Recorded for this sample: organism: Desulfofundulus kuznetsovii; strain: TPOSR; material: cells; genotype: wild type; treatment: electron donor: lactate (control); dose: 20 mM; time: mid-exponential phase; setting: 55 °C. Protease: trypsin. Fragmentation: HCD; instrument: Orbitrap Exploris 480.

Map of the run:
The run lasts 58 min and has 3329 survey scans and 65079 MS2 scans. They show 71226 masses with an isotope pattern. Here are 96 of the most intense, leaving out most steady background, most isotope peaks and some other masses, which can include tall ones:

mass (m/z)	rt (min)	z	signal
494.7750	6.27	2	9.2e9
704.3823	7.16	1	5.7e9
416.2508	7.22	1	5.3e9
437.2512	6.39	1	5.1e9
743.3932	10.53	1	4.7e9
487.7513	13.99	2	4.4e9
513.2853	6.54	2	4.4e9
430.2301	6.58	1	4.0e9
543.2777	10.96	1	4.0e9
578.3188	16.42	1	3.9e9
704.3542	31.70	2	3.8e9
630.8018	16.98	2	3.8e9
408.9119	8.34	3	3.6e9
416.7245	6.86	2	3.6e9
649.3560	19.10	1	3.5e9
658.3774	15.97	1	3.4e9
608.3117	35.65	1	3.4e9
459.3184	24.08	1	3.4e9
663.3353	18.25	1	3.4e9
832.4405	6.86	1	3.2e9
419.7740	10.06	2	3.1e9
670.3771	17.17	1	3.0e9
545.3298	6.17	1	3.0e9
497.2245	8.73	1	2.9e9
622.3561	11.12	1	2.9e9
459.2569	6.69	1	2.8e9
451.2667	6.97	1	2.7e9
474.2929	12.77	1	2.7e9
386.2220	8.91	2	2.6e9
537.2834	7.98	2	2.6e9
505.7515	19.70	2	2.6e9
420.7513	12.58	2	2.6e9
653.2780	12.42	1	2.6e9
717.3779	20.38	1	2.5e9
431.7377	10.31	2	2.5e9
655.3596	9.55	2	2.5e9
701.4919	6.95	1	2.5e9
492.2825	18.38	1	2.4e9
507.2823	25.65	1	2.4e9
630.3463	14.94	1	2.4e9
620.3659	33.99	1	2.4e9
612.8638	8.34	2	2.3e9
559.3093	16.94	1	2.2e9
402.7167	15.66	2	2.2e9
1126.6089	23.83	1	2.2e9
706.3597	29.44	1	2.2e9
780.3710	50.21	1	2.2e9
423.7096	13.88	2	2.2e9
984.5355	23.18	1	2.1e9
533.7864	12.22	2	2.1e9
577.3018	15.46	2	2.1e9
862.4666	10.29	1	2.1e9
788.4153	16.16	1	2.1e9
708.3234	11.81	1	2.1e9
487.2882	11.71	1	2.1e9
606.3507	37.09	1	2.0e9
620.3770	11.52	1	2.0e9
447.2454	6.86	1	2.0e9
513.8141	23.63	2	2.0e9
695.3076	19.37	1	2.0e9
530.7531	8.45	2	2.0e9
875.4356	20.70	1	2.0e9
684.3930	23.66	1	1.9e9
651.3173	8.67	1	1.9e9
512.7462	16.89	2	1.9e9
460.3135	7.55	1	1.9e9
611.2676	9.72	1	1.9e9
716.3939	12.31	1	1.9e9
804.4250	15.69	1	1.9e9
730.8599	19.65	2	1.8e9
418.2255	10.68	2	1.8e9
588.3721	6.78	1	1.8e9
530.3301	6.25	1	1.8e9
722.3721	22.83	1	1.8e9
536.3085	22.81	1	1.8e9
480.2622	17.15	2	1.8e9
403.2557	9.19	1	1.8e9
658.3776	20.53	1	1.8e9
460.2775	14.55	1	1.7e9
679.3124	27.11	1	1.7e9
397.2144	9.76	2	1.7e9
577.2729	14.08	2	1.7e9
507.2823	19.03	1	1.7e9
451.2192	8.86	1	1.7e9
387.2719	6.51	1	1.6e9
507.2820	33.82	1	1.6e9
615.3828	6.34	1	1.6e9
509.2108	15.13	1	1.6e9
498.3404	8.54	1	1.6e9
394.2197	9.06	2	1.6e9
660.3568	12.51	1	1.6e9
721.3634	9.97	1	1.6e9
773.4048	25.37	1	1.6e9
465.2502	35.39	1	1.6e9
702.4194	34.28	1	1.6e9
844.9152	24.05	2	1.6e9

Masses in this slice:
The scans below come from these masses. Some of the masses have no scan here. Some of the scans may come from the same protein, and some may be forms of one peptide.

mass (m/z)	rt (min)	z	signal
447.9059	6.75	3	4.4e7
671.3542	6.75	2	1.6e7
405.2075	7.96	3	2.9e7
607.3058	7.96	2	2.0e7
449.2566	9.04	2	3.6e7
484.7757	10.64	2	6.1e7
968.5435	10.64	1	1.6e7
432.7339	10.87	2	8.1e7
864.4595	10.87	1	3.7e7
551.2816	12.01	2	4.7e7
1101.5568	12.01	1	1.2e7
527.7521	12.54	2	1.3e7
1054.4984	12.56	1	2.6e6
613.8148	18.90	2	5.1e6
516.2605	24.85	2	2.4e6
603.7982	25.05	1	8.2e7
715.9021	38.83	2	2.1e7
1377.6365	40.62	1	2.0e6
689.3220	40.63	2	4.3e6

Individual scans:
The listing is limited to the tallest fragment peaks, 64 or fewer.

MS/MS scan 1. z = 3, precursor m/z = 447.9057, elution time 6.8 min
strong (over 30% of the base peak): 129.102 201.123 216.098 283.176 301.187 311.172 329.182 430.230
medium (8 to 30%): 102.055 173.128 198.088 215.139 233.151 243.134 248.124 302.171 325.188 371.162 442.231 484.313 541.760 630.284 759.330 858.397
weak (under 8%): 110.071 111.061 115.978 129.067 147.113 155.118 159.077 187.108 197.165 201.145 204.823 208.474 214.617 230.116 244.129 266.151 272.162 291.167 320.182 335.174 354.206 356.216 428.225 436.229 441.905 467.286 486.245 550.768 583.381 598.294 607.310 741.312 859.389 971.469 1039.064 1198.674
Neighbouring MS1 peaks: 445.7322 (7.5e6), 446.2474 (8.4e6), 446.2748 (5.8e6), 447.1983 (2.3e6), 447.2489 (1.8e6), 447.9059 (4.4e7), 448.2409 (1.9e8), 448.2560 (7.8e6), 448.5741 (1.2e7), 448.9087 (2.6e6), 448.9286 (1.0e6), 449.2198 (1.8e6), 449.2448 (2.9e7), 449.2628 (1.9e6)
Annotation: 147.113 [y1 +K] | 291.167 [y3 +GS] | 428.225 [y4 +H] | 214.617 [y4²⁺] | 630.284 [y6 +SD] | 759.330 [y7 +E] | 858.397 [y8 +V] | 486.245 [y9²⁺ +I] | 550.768 [y10²⁺ +E] | 607.310 [y11²⁺ +I] | 484.313 [b4] | 583.381 [b5 +V] | 129.102 [y1-H2O] | 741.312 [y7-H2O] | 371.162 [y7-H2O²⁺] | 541.760 [y10-H2O²⁺] | 354.206 [b3-NH3] | 467.286 [b4-NH3] | 441.905 [p-H2O³⁺] | 442.231 [p-NH3³⁺] | 356.216 [internal-IEI] | 102.055 [imm(E)] | 110.071 [imm(H)]
Interpretation: KIEIVESDHGSK
Probability: 0.99
From: Branched-chain amino acid transport system substrate-binding protein (SAMN02745219_00112, A0A1M6ADM6, Desulfofundulus thermosubterraneus)

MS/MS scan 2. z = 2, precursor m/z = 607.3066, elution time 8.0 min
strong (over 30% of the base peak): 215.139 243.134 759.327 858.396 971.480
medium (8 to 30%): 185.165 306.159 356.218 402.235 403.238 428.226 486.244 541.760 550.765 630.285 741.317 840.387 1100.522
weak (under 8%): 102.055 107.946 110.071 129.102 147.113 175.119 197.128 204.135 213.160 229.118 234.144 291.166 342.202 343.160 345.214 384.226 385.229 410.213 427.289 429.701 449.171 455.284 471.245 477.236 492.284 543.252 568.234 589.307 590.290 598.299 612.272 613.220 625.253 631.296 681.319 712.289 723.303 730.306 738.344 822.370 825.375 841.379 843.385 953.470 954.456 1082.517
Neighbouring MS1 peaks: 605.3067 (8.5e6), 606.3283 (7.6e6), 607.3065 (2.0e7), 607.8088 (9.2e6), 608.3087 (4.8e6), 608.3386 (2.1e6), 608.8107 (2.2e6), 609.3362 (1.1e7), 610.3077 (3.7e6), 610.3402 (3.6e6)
Against scan 1, this peptide measures about 128.10 Da lighter. Recurring here: that scan's y1, y3, y4, y6, y7, y8, y9²⁺ and y10²⁺. Shifted by that mass: that scan's b4 to 356.218 (b3 here), b5 to 455.284 (b4 here).
Annotation: 147.113 [y1 +K] | 234.144 [y2 +S] | 291.166 [y3 +G] | 428.226 [y4 +H] | 543.252 [y5 +D] | 630.285 [y6 +S] | 759.327 [y7 +E] | 858.396 [y8 +V] | 429.701 [y8²⁺] | 971.480 [y9 +I] | 486.244 [y9²⁺] | 1100.522 [y10 +E] | 550.765 [y10²⁺] | 243.134 [b2 +IE] | 356.218 [b3 +I] | 455.284 [b4 +V] | 129.102 [y1-H2O] | 410.213 [y4-H2O] | 612.272 [y6-H2O] | 741.317 [y7-H2O] | 840.387 [y8-H2O] | 953.470 [y9-H2O] | 954.456 [y9-NH3] | 477.236 [y9-H2O²⁺] | 1082.517 [y10-H2O] | 541.760 [y10-H2O²⁺] | 215.139 [a2] | 427.289 [a4] | 598.299 [p-H2O²⁺] | 185.165 [internal-IV-CO] | 213.160 [internal-IV] | 229.118 [internal-VE] | 342.202 [internal-EIV] | 471.245 [internal-EIVE] | 102.055 [imm(E)] | 110.071 [imm(H)]
Interpretation: IEIVESDHGSK
Probability: 0.99
From: Branched-chain amino acid transport system substrate-binding protein (SAMN02745219_00112, A0A1M6ADM6, Desulfofundulus thermosubterraneus)

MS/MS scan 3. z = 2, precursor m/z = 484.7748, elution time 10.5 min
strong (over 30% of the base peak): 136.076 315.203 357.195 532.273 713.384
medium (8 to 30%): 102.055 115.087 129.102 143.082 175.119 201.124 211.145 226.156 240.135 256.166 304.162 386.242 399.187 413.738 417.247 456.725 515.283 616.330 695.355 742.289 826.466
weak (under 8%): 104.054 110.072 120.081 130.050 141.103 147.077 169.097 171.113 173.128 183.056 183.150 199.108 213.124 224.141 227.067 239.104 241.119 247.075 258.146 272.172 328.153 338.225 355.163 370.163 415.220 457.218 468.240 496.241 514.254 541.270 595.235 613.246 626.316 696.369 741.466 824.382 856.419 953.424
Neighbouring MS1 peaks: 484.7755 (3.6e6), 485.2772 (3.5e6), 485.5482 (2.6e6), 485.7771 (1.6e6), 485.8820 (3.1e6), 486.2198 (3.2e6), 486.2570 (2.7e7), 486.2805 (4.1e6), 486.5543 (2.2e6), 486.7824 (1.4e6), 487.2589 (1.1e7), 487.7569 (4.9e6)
Annotation: 315.203 [y3 +PKA] | 386.242 [y4 +A] | 515.283 [y5 +E] | 258.146 [y5²⁺] | 616.330 [y6 +T] | 713.384 [y7 +P] | 357.195 [y7²⁺] | 826.466 [y8 +L] | 413.738 [y8²⁺] | 143.082 [b2 +AA] | 256.166 [b3 +L] | 201.124 [y2-NH3] | 115.087 [a2] | 141.103 [internal-AP-CO] | 169.097 [internal-AP] | 171.113 [internal-PT-CO] | 183.150 [internal-LP-CO] | 199.108 [internal-PT] | 211.145 [internal-LP] | 226.156 [internal-PK] | 328.153 [internal-PTE] | 399.187 [internal-PTEA] | 496.241 [internal-PTEAP] | 102.055 [imm(E)]
Interpretation: AALPTEAPKA
Probability: 0.99
From: Branched-chain amino acid transport system substrate-binding protein (SAMN02745219_00112, A0A1M6ADM6, Desulfofundulus thermosubterraneus)

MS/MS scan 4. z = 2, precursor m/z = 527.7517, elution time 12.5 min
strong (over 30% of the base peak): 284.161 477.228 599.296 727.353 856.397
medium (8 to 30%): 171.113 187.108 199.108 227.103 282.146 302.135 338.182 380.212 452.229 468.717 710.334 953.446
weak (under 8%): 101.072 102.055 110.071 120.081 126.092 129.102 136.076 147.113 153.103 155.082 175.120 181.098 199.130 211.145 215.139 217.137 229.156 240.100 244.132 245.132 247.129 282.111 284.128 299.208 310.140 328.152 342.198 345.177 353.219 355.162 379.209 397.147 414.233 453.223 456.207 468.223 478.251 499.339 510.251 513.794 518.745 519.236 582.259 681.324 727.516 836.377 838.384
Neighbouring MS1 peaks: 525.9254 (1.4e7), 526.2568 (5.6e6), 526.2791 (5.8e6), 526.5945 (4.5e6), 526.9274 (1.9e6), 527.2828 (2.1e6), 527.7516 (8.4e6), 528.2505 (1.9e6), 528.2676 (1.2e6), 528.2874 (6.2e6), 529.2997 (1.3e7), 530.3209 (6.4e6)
Annotation: 175.120 [y1 +R] | 338.182 [y2 +Y] | 452.229 [y3 +N] | 599.296 [y4 +F] | 727.353 [y5 +Q] | 856.397 [y6 +E] | 953.446 [y7 +P] | 477.228 [y7²⁺] | 199.108 [b2 +TP] | 328.152 [b3 +E] | 456.207 [b4 +Q] | 710.334 [y5-NH3] | 838.384 [y6-H2O] | 468.223 [y7-H2O²⁺] | 468.717 [y7-NH3²⁺] | 181.098 [b2-H2O] | 310.140 [b3-H2O] | 171.113 [a2] | 518.745 [p-H2O²⁺] | 519.236 [p-NH3²⁺] | 227.103 [internal-PE] | 355.162 [internal-PEQ] | 101.072 [imm(Q)] | 102.055 [imm(E)] | 120.081 [imm(F)] | 136.076 [imm(Y)]
Interpretation: TPEQFNYR
Probability: 0.99
From: NADPH-dependent 2,4-dienoyl-CoA reductase, sulfur reductase (SAMN02745219_01747, A0A1M6GIJ0, Desulfofundulus thermosubterraneus)

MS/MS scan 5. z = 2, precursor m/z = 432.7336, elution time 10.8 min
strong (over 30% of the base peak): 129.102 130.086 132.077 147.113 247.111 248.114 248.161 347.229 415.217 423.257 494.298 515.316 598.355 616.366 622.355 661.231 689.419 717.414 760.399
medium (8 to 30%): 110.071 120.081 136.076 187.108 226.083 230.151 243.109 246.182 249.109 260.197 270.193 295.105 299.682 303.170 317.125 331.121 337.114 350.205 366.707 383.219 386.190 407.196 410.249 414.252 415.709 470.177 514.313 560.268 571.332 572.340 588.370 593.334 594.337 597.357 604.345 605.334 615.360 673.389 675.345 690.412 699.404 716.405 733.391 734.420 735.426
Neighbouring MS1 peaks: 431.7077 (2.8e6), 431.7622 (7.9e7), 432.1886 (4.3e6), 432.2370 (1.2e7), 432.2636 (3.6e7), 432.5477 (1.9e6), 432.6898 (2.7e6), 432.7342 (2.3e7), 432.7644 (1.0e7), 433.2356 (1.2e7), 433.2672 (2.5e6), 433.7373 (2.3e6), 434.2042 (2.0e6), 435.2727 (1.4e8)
Annotation: 147.113 [y1 +K] | 260.197 [y2 +I] | 347.229 [y3 +S] | 494.298 [y4 +F] | 622.355 [y5 +Q] | 243.109 [b2 +NQ] | 129.102 [y1-H2O] | 130.086 [y1-NH3] | 604.345 [y5-H2O] | 605.334 [y5-NH3] | 303.170 [y5-NH3²⁺] | 733.391 [y6-NH3] | 366.707 [y6-H2O²⁺] | 226.083 [b2-NH3] | 120.081 [imm(F)]
Interpretation: NQQFSIK
Probability: 0.90
From: a variant or close relative of Branched-chain amino acid transport system substrate-binding protein (SAMN02745219_00112, A0A1M6ADM6, Desulfofundulus thermosubterraneus)

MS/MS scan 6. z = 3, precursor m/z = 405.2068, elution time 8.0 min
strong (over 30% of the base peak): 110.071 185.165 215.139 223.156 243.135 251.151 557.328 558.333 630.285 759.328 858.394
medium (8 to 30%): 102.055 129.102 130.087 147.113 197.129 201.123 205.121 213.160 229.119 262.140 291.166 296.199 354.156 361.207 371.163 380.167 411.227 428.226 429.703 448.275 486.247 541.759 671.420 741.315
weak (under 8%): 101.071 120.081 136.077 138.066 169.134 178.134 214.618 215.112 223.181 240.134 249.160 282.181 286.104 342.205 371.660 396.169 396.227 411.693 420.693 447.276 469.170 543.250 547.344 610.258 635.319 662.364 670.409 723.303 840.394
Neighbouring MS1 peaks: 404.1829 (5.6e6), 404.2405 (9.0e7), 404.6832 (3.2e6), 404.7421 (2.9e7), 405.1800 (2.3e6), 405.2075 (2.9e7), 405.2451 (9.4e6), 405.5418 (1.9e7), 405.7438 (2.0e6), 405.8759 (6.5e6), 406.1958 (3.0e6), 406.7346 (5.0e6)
The same neutral mass as scan 2, at another charge and at about the same time. Shared peaks include scan 2's y3, y4, y5, y6, y7, y8, y8²⁺ and y9²⁺.
Annotation: 147.113 [y1 +K] | 291.166 [y3 +GS] | 428.226 [y4 +H] | 214.618 [y4²⁺] | 543.250 [y5 +D] | 630.285 [y6 +S] | 759.328 [y7 +E] | 380.167 [y7²⁺] | 858.394 [y8 +V] | 429.703 [y8²⁺] | 486.247 [y9²⁺ +I] | 243.135 [b2 +IE] | 129.102 [y1-H2O] | 130.087 [y1-NH3] | 741.315 [y7-H2O] | 371.163 [y7-H2O²⁺] | 840.394 [y8-H2O] | 420.693 [y8-H2O²⁺] | 541.759 [y10-H2O²⁺] | 215.139 [a2] | 185.165 [internal-IV-CO] | 201.123 [internal-VE-CO] | 213.160 [internal-IV] | 229.119 [internal-VE] | 342.205 [internal-EIV] | 469.170 [internal-ESDH] | 102.055 [imm(E)] | 110.071 [imm(H)]
Interpretation: IEIVESDHGSK
Probability: 0.99
From: Branched-chain amino acid transport system substrate-binding protein (SAMN02745219_00112, A0A1M6ADM6, Desulfofundulus thermosubterraneus)

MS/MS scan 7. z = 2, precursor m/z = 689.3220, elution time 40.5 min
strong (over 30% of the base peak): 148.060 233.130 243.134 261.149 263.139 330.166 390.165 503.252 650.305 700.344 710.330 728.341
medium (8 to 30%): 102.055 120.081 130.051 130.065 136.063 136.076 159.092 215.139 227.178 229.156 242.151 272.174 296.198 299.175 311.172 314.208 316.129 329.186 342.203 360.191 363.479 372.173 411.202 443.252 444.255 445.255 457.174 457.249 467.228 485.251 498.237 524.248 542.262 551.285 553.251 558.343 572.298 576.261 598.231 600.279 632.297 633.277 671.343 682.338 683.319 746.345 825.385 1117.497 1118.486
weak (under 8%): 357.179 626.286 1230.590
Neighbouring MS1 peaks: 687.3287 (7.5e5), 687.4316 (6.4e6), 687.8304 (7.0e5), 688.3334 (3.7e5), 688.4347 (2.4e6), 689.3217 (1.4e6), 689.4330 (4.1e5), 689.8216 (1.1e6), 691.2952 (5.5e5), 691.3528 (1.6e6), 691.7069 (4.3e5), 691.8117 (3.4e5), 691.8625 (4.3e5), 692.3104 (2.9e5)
Annotation: 148.060 [y1 +E] | 261.149 [y2 +L] | 553.251 [y4 +YE] | 650.305 [y5 +P] | 357.179 [b4] | 542.262 [b6 +QG] | 728.341 [b7 +W] | 825.385 [b8 +P] | 1117.497 [b10 +YE] | 1230.590 [b11 +L] | 130.051 [y1-H2O] | 243.134 [y2-H2O] | 372.173 [y3-H2O] | 632.297 [y5-H2O] | 467.228 [b5-H2O] | 524.248 [b6-H2O] | 710.330 [b7-H2O] | 102.055 [a1] | 329.186 [a4] | 700.344 [a7] | 242.151 [internal-LQ] | 299.175 [internal-GLQ] | 390.165 [internal-PYE] | 485.251 [internal-LQGW] | 503.252 [internal-PYEL] | 136.076 [imm(Y)] | 159.092 [imm(W)]
Interpretation: EGGLQGWPYELE
Probability: 0.99
From: NADPH-dependent 2,4-dienoyl-CoA reductase, sulfur reductase (SAMN02745219_01747, A0A1M6GIJ0, Desulfofundulus thermosubterraneus)

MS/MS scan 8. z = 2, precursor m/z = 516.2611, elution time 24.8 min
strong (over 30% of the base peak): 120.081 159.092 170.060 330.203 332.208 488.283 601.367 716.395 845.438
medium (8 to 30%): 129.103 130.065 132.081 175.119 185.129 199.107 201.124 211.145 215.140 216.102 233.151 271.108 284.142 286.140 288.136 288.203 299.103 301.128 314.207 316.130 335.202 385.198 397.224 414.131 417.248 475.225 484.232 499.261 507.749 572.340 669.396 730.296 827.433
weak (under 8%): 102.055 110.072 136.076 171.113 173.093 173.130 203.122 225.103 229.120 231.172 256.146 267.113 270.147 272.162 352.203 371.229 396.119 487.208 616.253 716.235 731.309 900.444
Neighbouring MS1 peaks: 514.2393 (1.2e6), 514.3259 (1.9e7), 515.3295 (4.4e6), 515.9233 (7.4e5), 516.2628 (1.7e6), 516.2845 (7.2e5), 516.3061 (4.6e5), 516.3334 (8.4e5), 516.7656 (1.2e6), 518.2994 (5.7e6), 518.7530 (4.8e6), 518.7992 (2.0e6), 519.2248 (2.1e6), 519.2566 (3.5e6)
Annotation: 175.119 [y1 +R] | 288.203 [y2 +I] | 417.248 [y3 +E] | 488.283 [y4 +A] | 601.367 [y5 +I] | 716.395 [y6 +D] | 845.438 [y7 +E] | 316.130 [b2 +WE] | 827.433 [y7-H2O] | 288.136 [a2] | 507.749 [p-NH3²⁺] | 102.055 [imm(E)] | 159.092 [imm(W)]
Interpretation: WEDIAEIR
Probability: 0.50
Close rivals: WEDLAEIR (confidence 0.50)
I/L variants: identical fragment masses.
From: GNAT family N-acetyltransferase (C3Y92_10130, A0A4P6HLT7, Solidesulfovibrio carbinolicus)

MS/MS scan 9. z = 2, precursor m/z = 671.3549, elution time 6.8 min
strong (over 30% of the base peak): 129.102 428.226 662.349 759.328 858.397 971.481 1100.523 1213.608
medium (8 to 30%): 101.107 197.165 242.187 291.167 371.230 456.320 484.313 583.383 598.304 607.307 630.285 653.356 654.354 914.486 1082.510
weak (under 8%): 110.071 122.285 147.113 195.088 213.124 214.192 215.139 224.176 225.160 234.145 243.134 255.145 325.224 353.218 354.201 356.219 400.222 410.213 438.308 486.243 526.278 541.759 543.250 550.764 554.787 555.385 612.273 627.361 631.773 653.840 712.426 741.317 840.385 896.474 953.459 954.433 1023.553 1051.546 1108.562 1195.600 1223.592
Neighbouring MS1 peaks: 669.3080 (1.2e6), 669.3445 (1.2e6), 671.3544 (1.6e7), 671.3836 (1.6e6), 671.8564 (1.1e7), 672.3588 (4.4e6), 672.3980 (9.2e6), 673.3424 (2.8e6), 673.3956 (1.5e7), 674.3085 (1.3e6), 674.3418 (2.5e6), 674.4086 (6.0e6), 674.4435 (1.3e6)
The same neutral mass as scan 1, at another charge and at about the same time. Recurring here: scan 1's y3, y4, y6, y7, y8, y9²⁺, y10²⁺ and y11²⁺.
Annotation: 147.113 [y1 +K] | 234.145 [y2 +S] | 291.167 [y3 +G] | 428.226 [y4 +H] | 543.250 [y5 +D] | 630.285 [y6 +S] | 759.328 [y7 +E] | 858.397 [y8 +V] | 971.481 [y9 +I] | 486.243 [y9²⁺] | 1100.523 [y10 +E] | 550.764 [y10²⁺] | 1213.608 [y11 +I] | 607.307 [y11²⁺] | 242.187 [b2 +KI] | 371.230 [b3 +E] | 484.313 [b4 +I] | 583.383 [b5 +V] | 712.426 [b6 +E] | 914.486 [b8 +SD] | 1051.546 [b9 +H] | 526.278 [b9²⁺] | 1108.562 [b10 +G] | 554.787 [b10²⁺] | 1195.600 [b11 +S] | 598.304 [b11²⁺] | 129.102 [y1-H2O] | 410.213 [y4-H2O] | 612.273 [y6-H2O] | 741.317 [y7-H2O] | 840.385 [y8-H2O] | 1082.510 [y10-H2O] | 541.759 [y10-H2O²⁺] | 224.176 [b2-H2O] | 225.160 [b2-NH3] | 353.218 [b3-H2O] | 354.201 [b3-NH3] | 896.474 [b8-H2O] | 101.107 [a1] | 214.192 [a2] | 456.320 [a4] | 555.385 [a5] | 1023.553 [a9] | 662.349 [p-H2O²⁺] | 195.088 [internal-HG] | 215.139 [internal-IE-CO] | 243.134 [internal-IE] | 356.219 [internal-IEI] | 110.071 [imm(H)]
Interpretation: KIEIVESDHGSK
Probability: 0.99
From: Branched-chain amino acid transport system substrate-binding protein (SAMN02745219_00112, A0A1M6ADM6, Desulfofundulus thermosubterraneus)

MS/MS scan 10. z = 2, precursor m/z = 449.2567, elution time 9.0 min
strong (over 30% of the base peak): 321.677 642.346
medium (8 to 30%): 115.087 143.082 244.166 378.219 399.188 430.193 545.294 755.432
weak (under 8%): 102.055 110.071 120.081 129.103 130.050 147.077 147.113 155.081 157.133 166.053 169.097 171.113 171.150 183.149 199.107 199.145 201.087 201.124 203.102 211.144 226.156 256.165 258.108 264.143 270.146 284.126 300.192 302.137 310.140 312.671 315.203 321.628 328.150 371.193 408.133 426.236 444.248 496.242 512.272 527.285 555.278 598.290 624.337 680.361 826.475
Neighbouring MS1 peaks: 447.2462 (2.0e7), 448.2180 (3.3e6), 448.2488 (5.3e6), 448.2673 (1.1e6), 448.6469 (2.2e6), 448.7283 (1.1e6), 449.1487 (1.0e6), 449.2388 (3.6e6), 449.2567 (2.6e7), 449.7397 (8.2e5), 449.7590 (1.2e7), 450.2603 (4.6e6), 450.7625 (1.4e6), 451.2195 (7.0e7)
Against scan 3, this peptide measures about 71.04 Da lighter. The peaks in common include that scan's b2 and b3. Shifted by that mass: scan 3's y3 to 244.166 (y2 here), y4 to 315.203 (y3 here), y5 to 444.248 (y4 here), y6 to 545.294 (y5 here), y7 to 642.346 (y6 here).
Annotation: 147.113 [y1 +K] | 244.166 [y2 +P] | 315.203 [y3 +A] | 444.248 [y4 +E] | 545.294 [y5 +T] | 642.346 [y6 +P] | 321.677 [y6²⁺] | 755.432 [y7 +L] | 378.219 [y7²⁺] | 826.475 [y8 +A] | 143.082 [b2 +AA] | 256.165 [b3 +L] | 129.103 [y1-H2O] | 226.156 [y2-H2O] | 426.236 [y4-H2O] | 527.285 [y5-H2O] | 264.143 [y5-H2O²⁺] | 624.337 [y6-H2O] | 312.671 [y6-H2O²⁺] | 115.087 [a2] | 169.097 [internal-AP] | 171.113 [internal-PT-CO] | 183.149 [internal-LP-CO] | 199.107 [internal-PT] | 201.087 [internal-EA] | 211.144 [internal-LP] | 284.126 [internal-TEA-H2O] | 302.137 [internal-TEA] | 310.140 [internal-PTE-H2O] | 328.150 [internal-PTE] | 399.188 [internal-PTEA] | 496.242 [internal-PTEAP] | 102.055 [imm(E)]
Interpretation: AALPTEAPK
Probability: 0.99
From: Branched-chain amino acid transport system substrate-binding protein (SAMN02745219_00112, A0A1M6ADM6, Desulfofundulus thermosubterraneus)

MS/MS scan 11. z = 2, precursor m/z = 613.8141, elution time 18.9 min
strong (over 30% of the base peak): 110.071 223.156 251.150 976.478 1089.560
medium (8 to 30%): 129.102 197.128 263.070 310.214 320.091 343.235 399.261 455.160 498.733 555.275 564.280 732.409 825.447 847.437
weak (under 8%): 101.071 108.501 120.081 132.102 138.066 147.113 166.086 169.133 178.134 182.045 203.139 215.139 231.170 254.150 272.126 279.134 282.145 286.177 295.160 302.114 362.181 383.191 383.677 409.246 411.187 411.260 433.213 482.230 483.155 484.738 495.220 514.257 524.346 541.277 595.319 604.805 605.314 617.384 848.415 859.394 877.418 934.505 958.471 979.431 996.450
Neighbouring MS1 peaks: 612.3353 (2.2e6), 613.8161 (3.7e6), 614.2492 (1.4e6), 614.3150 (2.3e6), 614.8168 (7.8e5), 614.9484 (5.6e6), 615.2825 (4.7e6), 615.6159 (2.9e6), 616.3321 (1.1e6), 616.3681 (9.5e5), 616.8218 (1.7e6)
Annotation: 231.170 [y2 +LV] | 617.384 [y5 +RVM] | 732.409 [y6 +D] | 847.437 [y7 +D] | 976.478 [y8 +E] | 1089.560 [y9 +I] | 251.150 [b2 +HI] | 495.220 [b4 +ED] | 383.677 [b6²⁺ +DR] | 433.213 [b7²⁺ +V] | 996.450 [b8 +M] | 498.733 [b8²⁺] | 555.275 [b9²⁺ +L] | 958.471 [y8-H2O] | 362.181 [b3-H2O] | 979.431 [b8-NH3] | 223.156 [a2] | 604.805 [p-H2O²⁺] | 110.071 [imm(H)]
Interpretation: HIEDDRVMLV
Probability: 0.99
From: NADPH-dependent 2,4-dienoyl-CoA reductase, sulfur reductase (SAMN02745219_01747, A0A1M6GIJ0, Desulfofundulus thermosubterraneus)

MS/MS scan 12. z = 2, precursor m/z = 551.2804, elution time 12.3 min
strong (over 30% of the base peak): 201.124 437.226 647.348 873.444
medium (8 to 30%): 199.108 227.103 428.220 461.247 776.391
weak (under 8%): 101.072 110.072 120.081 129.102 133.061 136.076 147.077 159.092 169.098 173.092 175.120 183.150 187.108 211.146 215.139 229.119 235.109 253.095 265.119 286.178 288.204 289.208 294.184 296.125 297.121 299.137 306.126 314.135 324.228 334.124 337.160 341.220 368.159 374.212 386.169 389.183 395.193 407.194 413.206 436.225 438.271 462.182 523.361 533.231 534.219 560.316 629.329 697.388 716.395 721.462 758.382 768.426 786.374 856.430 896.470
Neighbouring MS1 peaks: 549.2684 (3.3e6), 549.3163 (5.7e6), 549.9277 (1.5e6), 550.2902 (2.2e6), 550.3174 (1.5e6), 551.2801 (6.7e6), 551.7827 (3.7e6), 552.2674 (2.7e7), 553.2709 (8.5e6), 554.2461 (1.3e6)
Annotation: 175.120 [y1 +R] | 374.212 [y3 +QA] | 461.247 [y4 +S] | 560.316 [y5 +V] | 647.348 [y6 +S] | 776.391 [y7 +E] | 873.444 [y8 +P] | 437.226 [y8²⁺] | 229.119 [b2 +DI] | 758.382 [y7-H2O] | 428.220 [y8-H2O²⁺] | 201.124 [a2] | 169.098 [internal-SV-H2O] | 183.150 [internal-IP-CO] | 187.108 [internal-SV] | 199.108 [internal-PE-CO] | 211.146 [internal-IP] | 227.103 [internal-PE] | 296.125 [internal-PES-H2O] | 314.135 [internal-PES] | 413.206 [internal-PESV] | 101.072 [imm(Q)]
Interpretation: DIPESVSQAR
Probability: 0.99
From: Heterodisulfide reductase subunit A (SAMN02745218_02306, A0A1M5BTQ4, Desulfofundulus australicus)

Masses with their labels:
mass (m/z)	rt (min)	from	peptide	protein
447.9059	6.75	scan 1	KIEIVESDHGSK	Branched-chain amino acid transport system substrate-binding protein (A0A1M6ADM6)
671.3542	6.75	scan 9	KIEIVESDHGSK	Branched-chain amino acid transport system substrate-binding protein (A0A1M6ADM6)
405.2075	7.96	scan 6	IEIVESDHGSK	Branched-chain amino acid transport system substrate-binding protein (A0A1M6ADM6)
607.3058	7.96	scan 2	IEIVESDHGSK	Branched-chain amino acid transport system substrate-binding protein (A0A1M6ADM6)
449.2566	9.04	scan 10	AALPTEAPK	Branched-chain amino acid transport system substrate-binding protein (A0A1M6ADM6)
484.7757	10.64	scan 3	AALPTEAPKA	Branched-chain amino acid transport system substrate-binding protein (A0A1M6ADM6)
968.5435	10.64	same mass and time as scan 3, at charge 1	AALPTEAPKA	Branched-chain amino acid transport system substrate-binding protein (A0A1M6ADM6)
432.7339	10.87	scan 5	NQQFSIK	a variant or close relative of Branched-chain amino acid transport system substrate-binding protein (A0A1M6ADM6)
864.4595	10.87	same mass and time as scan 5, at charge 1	NQQFSIK	a variant or close relative of Branched-chain amino acid transport system substrate-binding protein (A0A1M6ADM6)
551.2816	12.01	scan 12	DIPESVSQAR	Heterodisulfide reductase subunit A (A0A1M5BTQ4)
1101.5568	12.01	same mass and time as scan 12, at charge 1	DIPESVSQAR	Heterodisulfide reductase subunit A (A0A1M5BTQ4)
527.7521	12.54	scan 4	TPEQFNYR	NADPH-dependent 2,4-dienoyl-CoA reductase, sulfur reductase (A0A1M6GIJ0)
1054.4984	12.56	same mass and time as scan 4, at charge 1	TPEQFNYR	NADPH-dependent 2,4-dienoyl-CoA reductase, sulfur reductase (A0A1M6GIJ0)
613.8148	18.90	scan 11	HIEDDRVMLV	NADPH-dependent 2,4-dienoyl-CoA reductase, sulfur reductase (A0A1M6GIJ0)
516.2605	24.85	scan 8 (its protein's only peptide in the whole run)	WEDIAEIR (I or L uncertain)	GNAT family N-acetyltransferase (A0A4P6HLT7) (rests on one peptide)
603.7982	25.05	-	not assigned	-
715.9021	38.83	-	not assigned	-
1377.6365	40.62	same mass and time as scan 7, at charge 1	EGGLQGWPYELE	NADPH-dependent 2,4-dienoyl-CoA reductase, sulfur reductase (A0A1M6GIJ0)
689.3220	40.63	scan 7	EGGLQGWPYELE	NADPH-dependent 2,4-dienoyl-CoA reductase, sulfur reductase (A0A1M6GIJ0)

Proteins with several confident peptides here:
- Scans 1, 2, 3, 5, 6, 9 and 10: 5 peptides of Branched-chain amino acid transport system substrate-binding protein (SAMN02745219_00112, A0A1M6ADM6, Desulfofundulus thermosubterraneus) or of its close relatives.
- Scans 4, 7 and 11: 3 peptides of NADPH-dependent 2,4-dienoyl-CoA reductase, sulfur reductase (SAMN02745219_01747, A0A1M6GIJ0, Desulfofundulus thermosubterraneus). These scans cover residues 484-501 and 548-559 of its 559 residues.